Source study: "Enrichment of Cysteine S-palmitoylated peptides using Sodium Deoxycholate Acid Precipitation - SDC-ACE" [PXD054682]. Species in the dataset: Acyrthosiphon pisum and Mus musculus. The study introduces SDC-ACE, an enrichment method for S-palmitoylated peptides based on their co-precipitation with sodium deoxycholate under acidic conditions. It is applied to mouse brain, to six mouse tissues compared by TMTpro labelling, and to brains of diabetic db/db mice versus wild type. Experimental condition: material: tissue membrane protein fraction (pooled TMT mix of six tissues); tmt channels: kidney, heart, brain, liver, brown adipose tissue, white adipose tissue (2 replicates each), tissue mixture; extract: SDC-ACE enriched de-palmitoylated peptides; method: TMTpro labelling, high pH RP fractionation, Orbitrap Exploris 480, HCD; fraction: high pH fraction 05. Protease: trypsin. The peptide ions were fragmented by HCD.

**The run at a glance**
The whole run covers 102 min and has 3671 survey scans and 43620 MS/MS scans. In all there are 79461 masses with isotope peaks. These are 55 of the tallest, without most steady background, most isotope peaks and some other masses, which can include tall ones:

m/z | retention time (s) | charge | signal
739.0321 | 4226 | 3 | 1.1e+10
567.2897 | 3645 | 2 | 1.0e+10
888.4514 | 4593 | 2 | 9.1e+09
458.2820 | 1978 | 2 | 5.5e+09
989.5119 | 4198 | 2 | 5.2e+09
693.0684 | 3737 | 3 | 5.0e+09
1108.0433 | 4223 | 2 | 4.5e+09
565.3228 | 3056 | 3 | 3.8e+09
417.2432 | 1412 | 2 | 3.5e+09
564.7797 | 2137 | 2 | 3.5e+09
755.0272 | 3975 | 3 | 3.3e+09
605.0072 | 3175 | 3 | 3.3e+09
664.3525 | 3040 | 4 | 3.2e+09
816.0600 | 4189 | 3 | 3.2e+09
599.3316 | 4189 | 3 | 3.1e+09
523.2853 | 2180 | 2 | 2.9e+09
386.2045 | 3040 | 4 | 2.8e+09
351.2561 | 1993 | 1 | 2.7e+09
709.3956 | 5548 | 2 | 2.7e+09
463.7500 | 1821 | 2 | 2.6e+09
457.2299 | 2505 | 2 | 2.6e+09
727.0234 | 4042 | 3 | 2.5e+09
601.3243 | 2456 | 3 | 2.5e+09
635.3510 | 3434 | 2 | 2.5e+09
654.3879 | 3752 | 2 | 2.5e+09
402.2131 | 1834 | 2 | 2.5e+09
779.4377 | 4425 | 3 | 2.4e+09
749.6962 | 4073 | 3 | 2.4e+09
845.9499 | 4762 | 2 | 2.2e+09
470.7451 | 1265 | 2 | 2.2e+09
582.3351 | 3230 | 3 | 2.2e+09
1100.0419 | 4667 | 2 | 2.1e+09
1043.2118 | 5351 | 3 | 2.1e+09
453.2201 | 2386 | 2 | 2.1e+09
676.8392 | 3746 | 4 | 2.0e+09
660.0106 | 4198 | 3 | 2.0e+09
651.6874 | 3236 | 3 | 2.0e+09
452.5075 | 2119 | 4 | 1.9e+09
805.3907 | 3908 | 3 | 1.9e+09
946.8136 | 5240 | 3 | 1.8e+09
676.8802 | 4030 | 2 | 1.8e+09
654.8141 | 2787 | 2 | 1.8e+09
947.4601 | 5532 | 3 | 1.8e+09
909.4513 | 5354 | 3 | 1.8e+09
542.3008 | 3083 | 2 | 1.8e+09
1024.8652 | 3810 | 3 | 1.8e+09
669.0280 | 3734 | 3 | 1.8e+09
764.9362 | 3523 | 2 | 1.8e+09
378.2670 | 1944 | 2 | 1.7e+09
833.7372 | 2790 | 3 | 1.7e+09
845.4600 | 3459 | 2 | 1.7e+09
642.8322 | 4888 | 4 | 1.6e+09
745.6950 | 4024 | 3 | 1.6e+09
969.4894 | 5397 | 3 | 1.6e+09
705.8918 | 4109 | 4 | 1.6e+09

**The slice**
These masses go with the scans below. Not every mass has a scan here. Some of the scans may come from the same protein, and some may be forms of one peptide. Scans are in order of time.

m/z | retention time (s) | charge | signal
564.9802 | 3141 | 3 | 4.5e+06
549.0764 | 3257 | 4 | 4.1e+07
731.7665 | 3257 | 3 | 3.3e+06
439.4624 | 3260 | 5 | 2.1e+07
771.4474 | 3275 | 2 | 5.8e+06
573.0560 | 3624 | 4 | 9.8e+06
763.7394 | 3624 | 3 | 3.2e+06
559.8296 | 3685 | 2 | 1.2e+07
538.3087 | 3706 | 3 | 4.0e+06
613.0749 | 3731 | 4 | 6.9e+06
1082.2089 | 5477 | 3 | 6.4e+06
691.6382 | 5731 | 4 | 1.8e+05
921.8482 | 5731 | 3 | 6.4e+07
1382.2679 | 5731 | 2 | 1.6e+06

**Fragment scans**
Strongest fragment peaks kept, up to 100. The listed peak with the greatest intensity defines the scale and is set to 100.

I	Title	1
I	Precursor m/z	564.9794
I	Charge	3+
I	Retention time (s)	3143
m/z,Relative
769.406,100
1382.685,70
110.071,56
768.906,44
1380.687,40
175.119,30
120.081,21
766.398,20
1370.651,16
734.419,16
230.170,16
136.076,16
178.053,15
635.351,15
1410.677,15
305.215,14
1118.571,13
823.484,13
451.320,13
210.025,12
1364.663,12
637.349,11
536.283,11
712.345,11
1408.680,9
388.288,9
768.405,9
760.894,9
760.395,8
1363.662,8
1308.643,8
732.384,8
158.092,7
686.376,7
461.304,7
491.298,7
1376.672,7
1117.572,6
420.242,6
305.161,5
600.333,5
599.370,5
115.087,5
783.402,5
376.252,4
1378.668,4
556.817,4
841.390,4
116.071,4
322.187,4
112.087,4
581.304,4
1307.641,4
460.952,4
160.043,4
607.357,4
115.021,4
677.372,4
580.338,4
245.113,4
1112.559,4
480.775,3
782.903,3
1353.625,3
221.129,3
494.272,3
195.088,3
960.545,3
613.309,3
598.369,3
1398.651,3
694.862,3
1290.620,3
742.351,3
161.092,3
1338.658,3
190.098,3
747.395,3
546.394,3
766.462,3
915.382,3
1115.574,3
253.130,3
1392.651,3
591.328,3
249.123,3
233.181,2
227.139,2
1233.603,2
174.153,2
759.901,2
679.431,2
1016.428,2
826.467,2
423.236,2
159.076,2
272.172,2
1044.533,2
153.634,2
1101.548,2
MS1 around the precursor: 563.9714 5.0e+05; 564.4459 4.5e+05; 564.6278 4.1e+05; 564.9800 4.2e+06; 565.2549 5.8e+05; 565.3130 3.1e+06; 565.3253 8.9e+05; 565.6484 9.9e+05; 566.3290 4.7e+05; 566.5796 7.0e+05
Assigned peaks:
175.119  y1
322.187  y2
423.236  y3
494.272  y4
581.304  y5
712.345  y6
841.390  y7
637.349  y8²⁺
420.242  b1
491.298  b3²⁺
556.817  b4²⁺
600.333  b5²⁺
686.376  b7²⁺
158.092  y1-NH3
305.161  y2-NH3
591.328  b5-H2O²⁺
677.372  b7-H2O²⁺
112.087  immonium R-NH3
120.081  immonium F
305.215  intact tag
Match: [TMTpro]-DK[TMTpro]EMSATFR, firm
Source protein: Lysophosphatidic acid receptor 1 (Lpar1, P61793)
Further peaks fit a co-eluting peptide: [TMTpro]-AC[Carbamidomethyl]VVHGSDLK[TMTpro] (3+), giving y1 451.320, b2 536.283, b3 635.351, y3 679.431, b4 734.419, y4 766.462, y5 823.484, y6 960.545

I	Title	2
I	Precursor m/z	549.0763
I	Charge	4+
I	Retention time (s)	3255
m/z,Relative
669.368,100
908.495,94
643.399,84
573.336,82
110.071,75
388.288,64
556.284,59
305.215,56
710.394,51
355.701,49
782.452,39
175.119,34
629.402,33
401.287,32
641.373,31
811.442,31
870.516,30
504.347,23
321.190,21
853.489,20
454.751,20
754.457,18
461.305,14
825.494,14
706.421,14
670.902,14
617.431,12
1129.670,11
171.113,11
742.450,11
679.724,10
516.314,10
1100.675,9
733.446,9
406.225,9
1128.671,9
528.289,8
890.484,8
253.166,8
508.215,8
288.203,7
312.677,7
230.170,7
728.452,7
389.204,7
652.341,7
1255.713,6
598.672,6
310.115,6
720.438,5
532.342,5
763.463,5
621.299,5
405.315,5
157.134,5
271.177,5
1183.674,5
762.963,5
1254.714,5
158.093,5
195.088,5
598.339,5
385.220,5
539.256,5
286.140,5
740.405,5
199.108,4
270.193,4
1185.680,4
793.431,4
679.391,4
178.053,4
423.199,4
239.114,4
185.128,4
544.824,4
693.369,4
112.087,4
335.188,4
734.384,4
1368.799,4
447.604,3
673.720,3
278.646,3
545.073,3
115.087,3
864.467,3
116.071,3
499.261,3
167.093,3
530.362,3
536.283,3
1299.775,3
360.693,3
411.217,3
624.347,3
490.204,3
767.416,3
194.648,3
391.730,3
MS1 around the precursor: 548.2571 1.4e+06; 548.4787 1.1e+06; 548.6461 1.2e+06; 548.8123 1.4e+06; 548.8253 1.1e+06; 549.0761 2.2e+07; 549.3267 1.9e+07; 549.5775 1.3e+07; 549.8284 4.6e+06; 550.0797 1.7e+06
Assigned peaks:
175.119  y1
288.203  y2
401.287  y3
516.314  y4
573.336  y5
710.394  y6
355.701  y6²⁺
811.442  y7
406.225  y7²⁺
908.495  y8
454.751  y8²⁺
670.902  y9²⁺
447.604  y9³⁺
706.421  y10²⁺
762.963  y11²⁺
270.193  b2
385.220  b3
499.261  b4
556.284  b5
278.646  b5²⁺
669.368  b6
335.188  b6²⁺
782.452  b7
391.730  b7²⁺
853.489  b8
643.399  b9²⁺
742.450  b11²⁺
598.339  b14³⁺
158.093  y1-NH3
271.177  y2-NH3
693.369  y6-NH3
793.431  y7-H2O
890.484  y8-H2O
754.457  y11-NH3²⁺
253.166  b2-NH3
539.256  b5-NH3
652.341  b6-NH3
733.446  b11-H2O²⁺
528.289  a5
641.373  a6
825.494  a8
544.824  p-NH3⁴⁺
157.134  internal-LA-CO
167.093  internal-HG-CO
171.113  internal-GL
185.128  internal-LA
195.088  internal-HG
199.108  internal-PT
239.114  internal-TH
286.140  internal-GDI
310.115  internal-HGD
423.199  internal-HGDI
504.347  internal-AK[TMTpro]
508.215  internal-PTHGD
530.362  internal-K[TMTpro]P
617.431  internal-LAK[TMTpro]
621.299  internal-PTHGDI
110.071  immonium H
112.087  immonium R-NH3
305.215  intact tag
545.073  p-NH3⁴⁺ isotope
598.672  b14³⁺ isotope
763.463  y11²⁺ isotope
Match: LRDNGLLAK[TMTpro]PTHGDIIR, firm
Source protein: Ornithine aminotransferase, mitochondrial (Oat, P29758)

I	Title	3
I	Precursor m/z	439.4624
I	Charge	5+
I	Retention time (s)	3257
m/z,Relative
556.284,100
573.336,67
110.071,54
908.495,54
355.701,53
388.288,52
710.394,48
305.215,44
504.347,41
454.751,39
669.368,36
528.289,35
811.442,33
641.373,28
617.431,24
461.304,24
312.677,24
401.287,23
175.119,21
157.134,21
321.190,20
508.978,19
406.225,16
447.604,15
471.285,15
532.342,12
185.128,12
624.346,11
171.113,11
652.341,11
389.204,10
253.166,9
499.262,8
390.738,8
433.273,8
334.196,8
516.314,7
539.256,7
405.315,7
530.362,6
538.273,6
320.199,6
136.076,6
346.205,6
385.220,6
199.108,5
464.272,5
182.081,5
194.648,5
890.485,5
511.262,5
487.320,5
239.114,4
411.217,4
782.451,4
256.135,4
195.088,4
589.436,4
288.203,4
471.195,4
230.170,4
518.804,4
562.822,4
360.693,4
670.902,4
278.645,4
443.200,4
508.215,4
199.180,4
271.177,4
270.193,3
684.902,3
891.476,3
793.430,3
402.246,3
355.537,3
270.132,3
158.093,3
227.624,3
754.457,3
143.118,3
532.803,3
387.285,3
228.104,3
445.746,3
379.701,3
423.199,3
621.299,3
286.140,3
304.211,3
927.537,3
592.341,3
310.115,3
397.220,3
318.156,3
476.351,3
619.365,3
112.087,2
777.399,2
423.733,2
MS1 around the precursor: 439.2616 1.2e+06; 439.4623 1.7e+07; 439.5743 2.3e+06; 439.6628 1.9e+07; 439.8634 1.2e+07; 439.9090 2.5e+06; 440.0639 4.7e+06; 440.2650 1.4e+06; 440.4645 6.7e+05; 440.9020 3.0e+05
Same neutral mass as scan 2, in a different charge state and at about the same time. Shared peaks include that scan's y6, y6²⁺, y7, y7²⁺, y8, y8²⁺, y9²⁺ and y9³⁺.
Assigned peaks:
175.119  y1
288.203  y2
401.287  y3
516.314  y4
573.336  y5
710.394  y6
355.701  y6²⁺
811.442  y7
406.225  y7²⁺
908.495  y8
454.751  y8²⁺
670.902  y9²⁺
447.604  y9³⁺
471.285  y10³⁺
508.978  y11³⁺
270.193  b2
385.220  b3
499.262  b4
556.284  b5
278.645  b5²⁺
669.368  b6
782.451  b7
158.093  y1-NH3
271.177  y2-NH3
793.430  y7-H2O
397.220  y7-H2O²⁺
890.485  y8-H2O
891.476  y8-NH3
445.746  y8-H2O²⁺
253.166  b2-NH3
538.273  b5-H2O
539.256  b5-NH3
270.132  b5-NH3²⁺
652.341  b6-NH3
528.289  a5
641.373  a6
754.457  a7
143.118  internal-GL-CO
157.134  internal-LA-CO
171.113  internal-GL
185.128  internal-LA
195.088  internal-HG
199.108  internal-PT
239.114  internal-TH
286.140  internal-GDI
310.115  internal-HGD
423.199  internal-HGDI
443.200  internal-RDNG
476.351  internal-AK[TMTpro]-CO
504.347  internal-AK[TMTpro]
508.215  internal-PTHGD
530.362  internal-K[TMTpro]P
617.431  internal-LAK[TMTpro]
621.299  internal-PTHGDI
110.071  immonium H
112.087  immonium R-NH3
305.215  intact tag
Match: LRDNGLLAK[TMTpro]PTHGDIIR, firm
Source protein: Ornithine aminotransferase, mitochondrial (Oat, P29758)

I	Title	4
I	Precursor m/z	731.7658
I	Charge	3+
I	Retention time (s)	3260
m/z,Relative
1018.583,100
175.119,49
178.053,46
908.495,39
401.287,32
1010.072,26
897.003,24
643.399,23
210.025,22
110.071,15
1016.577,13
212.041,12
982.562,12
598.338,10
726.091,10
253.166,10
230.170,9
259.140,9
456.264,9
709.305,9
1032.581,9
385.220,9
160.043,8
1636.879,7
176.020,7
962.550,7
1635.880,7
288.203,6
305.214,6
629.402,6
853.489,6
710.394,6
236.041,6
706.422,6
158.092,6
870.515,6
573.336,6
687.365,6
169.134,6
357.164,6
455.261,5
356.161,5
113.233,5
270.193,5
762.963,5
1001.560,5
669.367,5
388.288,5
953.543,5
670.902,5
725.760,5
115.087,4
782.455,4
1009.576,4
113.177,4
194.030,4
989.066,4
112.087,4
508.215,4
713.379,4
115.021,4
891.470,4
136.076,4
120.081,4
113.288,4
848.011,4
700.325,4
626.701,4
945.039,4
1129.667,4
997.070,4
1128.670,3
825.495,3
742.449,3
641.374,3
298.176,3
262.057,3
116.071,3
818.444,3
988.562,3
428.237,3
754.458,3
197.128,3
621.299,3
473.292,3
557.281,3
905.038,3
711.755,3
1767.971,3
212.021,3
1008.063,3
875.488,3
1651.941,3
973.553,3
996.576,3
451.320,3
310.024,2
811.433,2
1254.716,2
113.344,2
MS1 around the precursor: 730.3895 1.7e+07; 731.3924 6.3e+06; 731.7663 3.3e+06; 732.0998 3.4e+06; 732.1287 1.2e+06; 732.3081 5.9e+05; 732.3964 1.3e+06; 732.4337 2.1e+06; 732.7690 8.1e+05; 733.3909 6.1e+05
The same neutral mass as scan 3, in a different charge state and at about the same time. Recurring here: scan 3's b7, y1, y2, y3, y5, y6, y8 and y9²⁺.
Assigned peaks:
175.119  y1
288.203  y2
401.287  y3
573.336  y5
710.394  y6
908.495  y8
670.902  y9²⁺
706.422  y10²⁺
762.963  y11²⁺
848.011  y13²⁺
905.038  y14²⁺
962.550  y15²⁺
270.193  b2
385.220  b3
669.367  b6
782.455  b7
853.489  b8
643.399  b9²⁺
742.449  b11²⁺
897.003  b14²⁺
953.543  b15²⁺
158.092  y1-NH3
891.470  y8-NH3
253.166  b2-NH3
945.039  b15-NH3²⁺
641.374  a6
754.458  a7
825.495  a8
725.760  p-H2O³⁺
726.091  p-NH3³⁺
508.215  internal-PTHGD
621.299  internal-PTHGDI
110.071  immonium H
112.087  immonium R-NH3
305.214  intact tag
Match: LRDNGLLAK[TMTpro]PTHGDIIR, firm
Source protein: Ornithine aminotransferase, mitochondrial (Oat, P29758)

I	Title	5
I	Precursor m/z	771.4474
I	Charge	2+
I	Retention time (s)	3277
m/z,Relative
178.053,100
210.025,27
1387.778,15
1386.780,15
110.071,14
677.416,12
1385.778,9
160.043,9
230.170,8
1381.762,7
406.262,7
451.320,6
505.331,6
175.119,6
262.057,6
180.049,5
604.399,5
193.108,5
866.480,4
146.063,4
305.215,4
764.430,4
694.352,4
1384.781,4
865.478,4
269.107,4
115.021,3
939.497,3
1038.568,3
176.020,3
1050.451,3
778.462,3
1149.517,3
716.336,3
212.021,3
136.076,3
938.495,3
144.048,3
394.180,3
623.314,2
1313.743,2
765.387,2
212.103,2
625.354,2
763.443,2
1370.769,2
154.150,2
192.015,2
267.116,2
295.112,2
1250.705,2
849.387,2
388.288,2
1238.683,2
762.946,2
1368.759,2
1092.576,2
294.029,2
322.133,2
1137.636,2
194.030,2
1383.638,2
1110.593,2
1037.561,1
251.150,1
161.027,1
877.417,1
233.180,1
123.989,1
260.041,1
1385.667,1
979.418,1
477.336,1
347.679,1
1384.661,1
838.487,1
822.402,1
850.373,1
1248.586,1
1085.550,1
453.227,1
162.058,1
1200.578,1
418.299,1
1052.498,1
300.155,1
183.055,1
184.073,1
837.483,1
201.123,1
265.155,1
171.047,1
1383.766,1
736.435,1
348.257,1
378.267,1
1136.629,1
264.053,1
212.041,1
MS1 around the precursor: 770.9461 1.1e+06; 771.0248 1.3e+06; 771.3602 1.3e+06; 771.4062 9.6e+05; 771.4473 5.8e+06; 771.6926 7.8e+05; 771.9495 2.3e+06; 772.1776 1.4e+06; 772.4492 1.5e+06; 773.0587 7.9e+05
Assigned peaks:
451.320  y1
677.416  y3
778.462  y4
938.495  y5
1037.561  y6
1136.629  y7
406.262  b1
505.331  b2
604.399  b3
764.430  b4
865.478  b5
378.267  a1
477.336  a2
736.435  a4
837.483  a5
305.215  intact tag
Match: [TMTpro]-TVVC[Carbamidomethyl]TPEK[TMTpro], good
Source protein: Sestrin-1 (Sesn1, P58006)

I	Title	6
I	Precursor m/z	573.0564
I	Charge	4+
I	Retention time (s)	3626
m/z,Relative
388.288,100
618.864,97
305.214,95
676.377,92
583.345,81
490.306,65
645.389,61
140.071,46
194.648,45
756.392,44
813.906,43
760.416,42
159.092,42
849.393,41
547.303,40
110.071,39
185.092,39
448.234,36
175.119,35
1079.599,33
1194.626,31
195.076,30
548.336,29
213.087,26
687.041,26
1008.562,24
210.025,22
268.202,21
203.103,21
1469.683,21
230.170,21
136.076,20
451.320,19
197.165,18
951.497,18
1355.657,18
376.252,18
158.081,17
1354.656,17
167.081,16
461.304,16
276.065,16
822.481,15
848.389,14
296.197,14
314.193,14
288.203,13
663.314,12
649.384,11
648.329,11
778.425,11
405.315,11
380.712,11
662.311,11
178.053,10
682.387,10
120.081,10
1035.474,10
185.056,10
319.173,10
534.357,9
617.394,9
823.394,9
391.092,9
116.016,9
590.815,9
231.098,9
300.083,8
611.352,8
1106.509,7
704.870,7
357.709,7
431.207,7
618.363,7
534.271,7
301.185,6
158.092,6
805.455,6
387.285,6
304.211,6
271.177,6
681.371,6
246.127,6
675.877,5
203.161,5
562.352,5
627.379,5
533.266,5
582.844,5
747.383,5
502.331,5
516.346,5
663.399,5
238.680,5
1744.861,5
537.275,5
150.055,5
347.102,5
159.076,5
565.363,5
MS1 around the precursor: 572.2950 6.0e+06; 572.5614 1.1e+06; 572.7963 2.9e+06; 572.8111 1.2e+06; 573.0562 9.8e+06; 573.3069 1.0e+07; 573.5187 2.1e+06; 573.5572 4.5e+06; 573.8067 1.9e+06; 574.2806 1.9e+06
Assigned peaks:
175.119  y1
288.203  y2
448.234  y3
547.303  y4
490.306  y5²⁺
583.345  y6²⁺
618.864  y7²⁺
676.377  y8²⁺
756.392  y9²⁺
813.906  y10²⁺
687.041  y11³⁺
231.098  b2
663.399  b3
778.425  b4
158.092  y1-NH3
271.177  y2-NH3
431.207  y3-NH3
747.383  y9-H2O²⁺
213.087  b2-H2O
645.389  b3-H2O
760.416  b4-H2O
380.712  b4-H2O²⁺
1035.474  b6-H2O
1106.509  b7-H2O
203.103  a2
276.065  internal-DC[Carbamidomethyl]
347.102  internal-C[Carbamidomethyl]DA
391.092  internal-DC[Carbamidomethyl]D
516.346  internal-TK[TMTpro]-H2O
534.357  internal-TK[TMTpro]
548.336  internal-K[TMTpro]D
649.384  internal-TK[TMTpro]D
805.455  internal-DAWK[TMTpro]
823.394  internal-K[TMTpro]DC[Carbamidomethyl]D
159.092  immonium W
305.214  intact tag
Match: ETK[TMTpro]DC[Carbamidomethyl]DAWK[TMTpro]VC[Carbamidomethyl]LR, firm
Source protein: Ornithine aminotransferase, mitochondrial (Oat, P29758)

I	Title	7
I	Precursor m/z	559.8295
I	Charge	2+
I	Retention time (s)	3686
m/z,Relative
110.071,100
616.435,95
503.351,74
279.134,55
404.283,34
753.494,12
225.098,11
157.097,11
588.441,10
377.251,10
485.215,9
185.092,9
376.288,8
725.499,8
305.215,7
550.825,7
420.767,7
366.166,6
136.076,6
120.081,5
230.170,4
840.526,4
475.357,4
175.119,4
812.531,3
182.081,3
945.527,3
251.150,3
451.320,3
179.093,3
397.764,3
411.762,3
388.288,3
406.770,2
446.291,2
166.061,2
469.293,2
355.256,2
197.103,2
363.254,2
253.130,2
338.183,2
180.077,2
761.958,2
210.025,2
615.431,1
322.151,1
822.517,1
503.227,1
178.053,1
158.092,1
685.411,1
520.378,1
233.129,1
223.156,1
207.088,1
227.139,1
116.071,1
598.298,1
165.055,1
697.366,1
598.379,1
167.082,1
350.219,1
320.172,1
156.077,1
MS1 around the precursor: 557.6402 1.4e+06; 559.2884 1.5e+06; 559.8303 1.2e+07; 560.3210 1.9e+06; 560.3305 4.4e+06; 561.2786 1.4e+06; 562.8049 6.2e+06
Assigned peaks:
182.081  y1
279.134  y2
366.166  y3
503.227  y4
404.283  b1
503.351  b2
616.435  b3
753.494  b4
377.251  b4²⁺
840.526  b5
420.767  b5²⁺
469.293  b6²⁺
485.215  y4-H2O
598.298  y5-H2O
697.366  y6-H2O
822.517  b5-H2O
411.762  b5-H2O²⁺
376.288  a1
475.357  a2
588.441  a3
725.499  a4
812.531  a5
550.825  p-H2O²⁺
157.097  internal-SP-CO
167.082  internal-SP-H2O
185.092  internal-SP
197.103  internal-HS-CO
207.088  internal-HS-H2O
223.156  internal-IH-CO
225.098  internal-HS
251.150  internal-IH
320.172  internal-IHS-H2O
322.151  internal-HSP
338.183  internal-IHS
350.219  internal-VIH
110.071  immonium H
136.076  immonium Y
305.215  intact tag
Match: [TMTpro]-VVIHSPY, firm
Source protein: Acyl-coenzyme A diphosphatase NUDT19 (Nudt19, P11930)

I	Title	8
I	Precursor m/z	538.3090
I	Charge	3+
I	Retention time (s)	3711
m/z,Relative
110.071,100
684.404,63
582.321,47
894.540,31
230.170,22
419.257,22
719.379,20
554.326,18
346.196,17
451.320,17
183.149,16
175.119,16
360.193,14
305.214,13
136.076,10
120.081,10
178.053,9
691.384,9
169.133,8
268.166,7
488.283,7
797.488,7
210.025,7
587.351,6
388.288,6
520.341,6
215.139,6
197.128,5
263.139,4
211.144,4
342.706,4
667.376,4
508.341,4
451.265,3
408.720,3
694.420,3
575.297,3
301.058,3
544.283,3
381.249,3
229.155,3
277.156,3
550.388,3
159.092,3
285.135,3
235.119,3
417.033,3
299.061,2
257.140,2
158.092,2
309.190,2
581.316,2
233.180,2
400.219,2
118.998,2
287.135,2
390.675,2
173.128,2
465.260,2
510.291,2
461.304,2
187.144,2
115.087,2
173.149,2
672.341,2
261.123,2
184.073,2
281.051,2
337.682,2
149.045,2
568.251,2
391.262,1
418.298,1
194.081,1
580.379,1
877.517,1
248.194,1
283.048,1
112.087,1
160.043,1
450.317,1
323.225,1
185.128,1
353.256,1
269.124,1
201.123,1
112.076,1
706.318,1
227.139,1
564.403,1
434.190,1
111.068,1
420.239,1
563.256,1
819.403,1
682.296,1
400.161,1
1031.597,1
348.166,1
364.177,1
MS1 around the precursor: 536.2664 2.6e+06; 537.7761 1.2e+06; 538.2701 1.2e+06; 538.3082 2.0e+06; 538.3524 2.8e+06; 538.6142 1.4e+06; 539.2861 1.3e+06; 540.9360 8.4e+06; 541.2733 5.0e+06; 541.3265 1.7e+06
Assigned peaks:
175.119  y1
488.283  y4
587.351  y5
684.404  y6
342.706  y6²⁺
797.488  y7
894.540  y8
1031.597  y9
419.257  b1
582.321  b2
719.379  b3
360.193  b3²⁺
408.720  b4²⁺
465.260  b5²⁺
158.092  y1-NH3
287.135  y2-NH3
400.219  y3-NH3
667.376  y6-NH3
877.517  y8-NH3
391.262  a1
554.326  a2
691.384  a3
169.133  internal-PV-CO
183.149  internal-PL-CO
185.128  internal-AL
197.128  internal-PV
211.144  internal-PL
235.119  internal-HP
268.166  internal-PVA
381.249  internal-LPVA
510.291  internal-PVALE
110.071  immonium H
112.087  immonium R-NH3
136.076  immonium Y
305.214  intact tag
Match: [TMTpro]-NYHPLPVALER, firm
Source protein: Ornithine aminotransferase, mitochondrial (Oat, P29758)

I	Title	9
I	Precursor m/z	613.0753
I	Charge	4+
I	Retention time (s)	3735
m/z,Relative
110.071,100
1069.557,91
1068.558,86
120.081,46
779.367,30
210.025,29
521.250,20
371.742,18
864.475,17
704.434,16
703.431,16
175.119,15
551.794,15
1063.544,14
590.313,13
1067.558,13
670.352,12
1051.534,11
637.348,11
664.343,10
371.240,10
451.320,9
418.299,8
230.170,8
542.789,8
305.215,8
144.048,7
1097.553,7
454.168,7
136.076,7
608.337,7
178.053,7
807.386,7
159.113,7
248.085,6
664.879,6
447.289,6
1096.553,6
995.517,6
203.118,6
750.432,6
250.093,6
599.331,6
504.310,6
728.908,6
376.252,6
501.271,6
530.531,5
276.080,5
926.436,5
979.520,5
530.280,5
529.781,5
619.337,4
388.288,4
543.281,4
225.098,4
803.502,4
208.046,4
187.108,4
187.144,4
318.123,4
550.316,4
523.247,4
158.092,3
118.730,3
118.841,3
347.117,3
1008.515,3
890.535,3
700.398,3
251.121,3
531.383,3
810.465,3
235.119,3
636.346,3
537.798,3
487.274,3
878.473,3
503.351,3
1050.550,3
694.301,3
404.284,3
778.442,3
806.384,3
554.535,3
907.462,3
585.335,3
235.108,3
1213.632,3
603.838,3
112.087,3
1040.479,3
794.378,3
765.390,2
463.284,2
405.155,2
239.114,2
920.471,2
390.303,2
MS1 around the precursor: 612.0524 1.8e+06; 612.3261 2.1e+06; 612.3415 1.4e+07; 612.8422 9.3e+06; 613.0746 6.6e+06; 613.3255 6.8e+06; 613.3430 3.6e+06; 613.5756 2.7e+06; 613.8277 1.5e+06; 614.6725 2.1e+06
Assigned peaks:
463.284  b2
550.316  b3
637.348  b4
750.432  b5
864.475  b6
501.271  b7²⁺
551.794  b8²⁺
608.337  b9²⁺
664.879  b10²⁺
700.398  b11²⁺
728.908  b12²⁺
778.442  b13²⁺
670.352  b17³⁺
619.337  b4-H2O
542.789  b8-H2O²⁺
543.281  b8-NH3²⁺
599.331  b9-H2O²⁺
454.168  internal-HSND
110.071  immonium H
305.215  intact tag
Match: [TMTpro]-SASSLNHTILAGVHSNDHSVV, firm
Source protein: Lysophosphatidic acid receptor 1 (Lpar1, P61793)

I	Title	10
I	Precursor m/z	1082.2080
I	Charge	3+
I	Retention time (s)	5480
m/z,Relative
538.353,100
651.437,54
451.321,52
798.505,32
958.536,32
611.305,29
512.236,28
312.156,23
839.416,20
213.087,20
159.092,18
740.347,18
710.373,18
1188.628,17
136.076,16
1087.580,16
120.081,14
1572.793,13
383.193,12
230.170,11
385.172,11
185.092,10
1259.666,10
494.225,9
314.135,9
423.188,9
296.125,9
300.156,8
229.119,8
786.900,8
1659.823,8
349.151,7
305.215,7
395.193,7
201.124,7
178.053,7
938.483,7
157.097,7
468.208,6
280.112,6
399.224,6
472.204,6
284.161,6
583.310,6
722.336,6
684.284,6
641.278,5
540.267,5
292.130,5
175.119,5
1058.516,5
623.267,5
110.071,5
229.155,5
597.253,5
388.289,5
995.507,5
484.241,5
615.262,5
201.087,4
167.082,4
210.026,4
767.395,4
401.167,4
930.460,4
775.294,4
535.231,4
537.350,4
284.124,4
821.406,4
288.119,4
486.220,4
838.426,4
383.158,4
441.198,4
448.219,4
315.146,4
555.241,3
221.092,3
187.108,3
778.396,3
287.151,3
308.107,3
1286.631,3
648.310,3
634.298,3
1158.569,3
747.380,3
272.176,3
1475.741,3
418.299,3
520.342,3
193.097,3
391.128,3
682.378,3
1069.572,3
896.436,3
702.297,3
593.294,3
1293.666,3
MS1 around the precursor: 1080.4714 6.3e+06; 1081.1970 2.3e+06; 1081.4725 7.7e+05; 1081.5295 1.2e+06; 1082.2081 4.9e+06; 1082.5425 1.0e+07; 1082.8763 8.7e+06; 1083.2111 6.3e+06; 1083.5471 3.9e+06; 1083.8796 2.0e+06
Assigned peaks:
451.321  y1
538.353  y2
651.437  y3
798.505  y4
958.536  y5
1087.580  y6
1188.628  y7
1259.666  y8
1475.741  y10
1572.793  y11
786.900  y11²⁺
1659.823  y12
229.119  b2
441.198  b4
540.267  b5
611.305  b6
740.347  b7
839.416  b8
938.483  b9
995.507  b10
1158.569  b11
1286.631  b12
520.342  y2-H2O
1069.572  y6-H2O
423.188  b4-H2O
593.294  b6-H2O
722.336  b7-H2O
821.406  b8-H2O
201.124  a2
583.310  a6
157.097  internal-VG
167.082  internal-SP-H2O
185.092  internal-SP
193.097  internal-GY-CO
201.087  internal-AE
213.087  internal-PD
221.092  internal-GY
280.112  internal-C[Carbamidomethyl]F-CO
287.151  internal-QW-CO
288.119  internal-SEA
292.130  internal-YQ
296.125  internal-PSE-H2O
300.156  internal-VAE
308.107  internal-C[Carbamidomethyl]F
312.156  internal-PDV
314.135  internal-PSE
315.146  internal-QW
349.151  internal-GYQ
383.193  internal-PDVA
385.172  internal-PSEA
391.128  internal-TEC[Carbamidomethyl]
399.224  internal-VAEV
401.167  internal-SPSE
448.219  internal-VGYQ
486.220  internal-PSEAT
512.236  internal-PDVAE
535.231  internal-GYQW
615.262  internal-PSEATE
120.081  immonium F
136.076  immonium Y
159.092  immonium W
305.215  intact tag
Match: VEPDVAEVVGYQWLSPSEATEC[Carbamidomethyl]FLSK[TMTpro], firm
Source protein: Acyl-coenzyme A diphosphatase NUDT19 (Nudt19, P11930)

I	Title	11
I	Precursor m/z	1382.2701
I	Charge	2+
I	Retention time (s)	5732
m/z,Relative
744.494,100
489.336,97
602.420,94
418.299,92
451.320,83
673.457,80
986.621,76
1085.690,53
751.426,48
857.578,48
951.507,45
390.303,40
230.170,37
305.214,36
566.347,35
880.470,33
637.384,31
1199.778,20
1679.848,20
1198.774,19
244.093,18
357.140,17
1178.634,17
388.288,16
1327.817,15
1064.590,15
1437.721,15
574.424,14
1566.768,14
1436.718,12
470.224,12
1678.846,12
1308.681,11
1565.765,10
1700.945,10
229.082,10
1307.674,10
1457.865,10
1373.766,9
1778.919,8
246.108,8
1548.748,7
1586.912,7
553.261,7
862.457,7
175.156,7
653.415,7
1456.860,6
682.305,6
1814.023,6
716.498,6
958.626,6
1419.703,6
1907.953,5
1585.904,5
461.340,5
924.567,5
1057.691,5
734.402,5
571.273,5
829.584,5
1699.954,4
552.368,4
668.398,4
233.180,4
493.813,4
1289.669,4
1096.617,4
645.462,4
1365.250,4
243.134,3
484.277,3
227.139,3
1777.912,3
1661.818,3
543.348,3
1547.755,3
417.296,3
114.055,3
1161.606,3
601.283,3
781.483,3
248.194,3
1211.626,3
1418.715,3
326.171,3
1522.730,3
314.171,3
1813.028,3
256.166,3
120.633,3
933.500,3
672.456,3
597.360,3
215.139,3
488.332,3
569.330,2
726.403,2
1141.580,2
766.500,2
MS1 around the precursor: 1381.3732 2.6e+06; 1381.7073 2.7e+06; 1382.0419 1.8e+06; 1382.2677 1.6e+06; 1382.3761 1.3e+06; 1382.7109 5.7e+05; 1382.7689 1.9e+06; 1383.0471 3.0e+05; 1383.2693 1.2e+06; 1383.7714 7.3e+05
Assigned peaks:
451.320  y1
566.347  y2
637.384  y3
751.426  y4
880.470  y5
951.507  y6
1064.590  y7
1178.634  y8
1307.674  y9
1436.718  y10
1565.765  y11
1678.846  y12
1777.912  y13
418.299  b1
489.336  b2
602.420  b3
673.457  b4
744.494  b5
857.578  b6
986.621  b7
1085.690  b8
1198.774  b9
1327.817  b10
1456.860  b11
1585.904  b12
1699.954  b13
1813.028  b14
734.402  y4-NH3
862.457  y5-H2O
933.500  y6-H2O
1161.606  y8-NH3
1289.669  y9-H2O
1418.715  y10-H2O
1419.703  y10-NH3
1547.755  y11-H2O
1548.748  y11-NH3
1661.818  y12-NH3
390.303  a1
461.340  a2
574.424  a3
645.462  a4
716.498  a5
829.584  a6
958.626  a7
1057.691  a8
1373.766  p-NH3²⁺
215.139  internal-LE-CO
243.134  internal-LE
244.093  internal-EN
256.166  internal-AIA
314.171  internal-ALE
305.214  intact tag
1199.778  b9 isotope
1308.681  y9 isotope
1437.721  y10 isotope
1457.865  b11 isotope
1566.768  y11 isotope
1586.912  b12 isotope
1679.848  y12 isotope
Match: [TMTpro]-IAIAALEVLEEENLAENADK[TMTpro], firm
Source protein: Ornithine aminotransferase, mitochondrial (Oat, P29758)

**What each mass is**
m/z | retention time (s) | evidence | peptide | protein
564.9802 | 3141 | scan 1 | [TMTpro]-DK[TMTpro]EMSATFR | Lpar1
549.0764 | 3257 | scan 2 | LRDNGLLAK[TMTpro]PTHGDIIR | Oat
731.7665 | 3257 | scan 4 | LRDNGLLAK[TMTpro]PTHGDIIR | Oat
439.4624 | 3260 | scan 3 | LRDNGLLAK[TMTpro]PTHGDIIR | Oat
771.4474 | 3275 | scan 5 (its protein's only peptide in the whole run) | [TMTpro]-TVVC[Carbamidomethyl]TPEK[TMTpro] | Sesn1 (rests on one peptide)
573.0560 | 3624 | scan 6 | ETK[TMTpro]DC[Carbamidomethyl]DAWK[TMTpro]VC[Carbamidomethyl]LR | Oat
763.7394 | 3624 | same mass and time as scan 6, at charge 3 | ETK[TMTpro]DC[Carbamidomethyl]DAWK[TMTpro]VC[Carbamidomethyl]LR | Oat
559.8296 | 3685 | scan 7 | [TMTpro]-VVIHSPY | Nudt19
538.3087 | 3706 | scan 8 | [TMTpro]-NYHPLPVALER | Oat
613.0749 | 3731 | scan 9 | [TMTpro]-SASSLNHTILAGVHSNDHSVV | Lpar1
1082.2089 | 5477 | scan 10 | VEPDVAEVVGYQWLSPSEATEC[Carbamidomethyl]FLSK[TMTpro] | Nudt19
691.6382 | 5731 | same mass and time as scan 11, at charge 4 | [TMTpro]-IAIAALEVLEEENLAENADK[TMTpro] | Oat
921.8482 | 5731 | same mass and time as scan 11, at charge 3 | [TMTpro]-IAIAALEVLEEENLAENADK[TMTpro] | Oat
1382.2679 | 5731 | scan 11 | [TMTpro]-IAIAALEVLEEENLAENADK[TMTpro] | Oat

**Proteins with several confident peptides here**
- Scans 1 and 9: 2 peptides of Lysophosphatidic acid receptor 1 (Lpar1, P61793). These scans cover residues 315-323 and 344-364 of its 364 residues.
- Scans 2, 3, 4, 6, 8 and 11: 4 peptides of Ornithine aminotransferase, mitochondrial (Oat, P29758). These scans cover residues 54-64, 332-351 and 384-413 of its 439 residues.
- Scans 7 and 10: 2 peptides of Acyl-coenzyme A diphosphatase NUDT19 (Nudt19, P11930). These scans cover residues 206-231 and 321-327 of its 357 residues.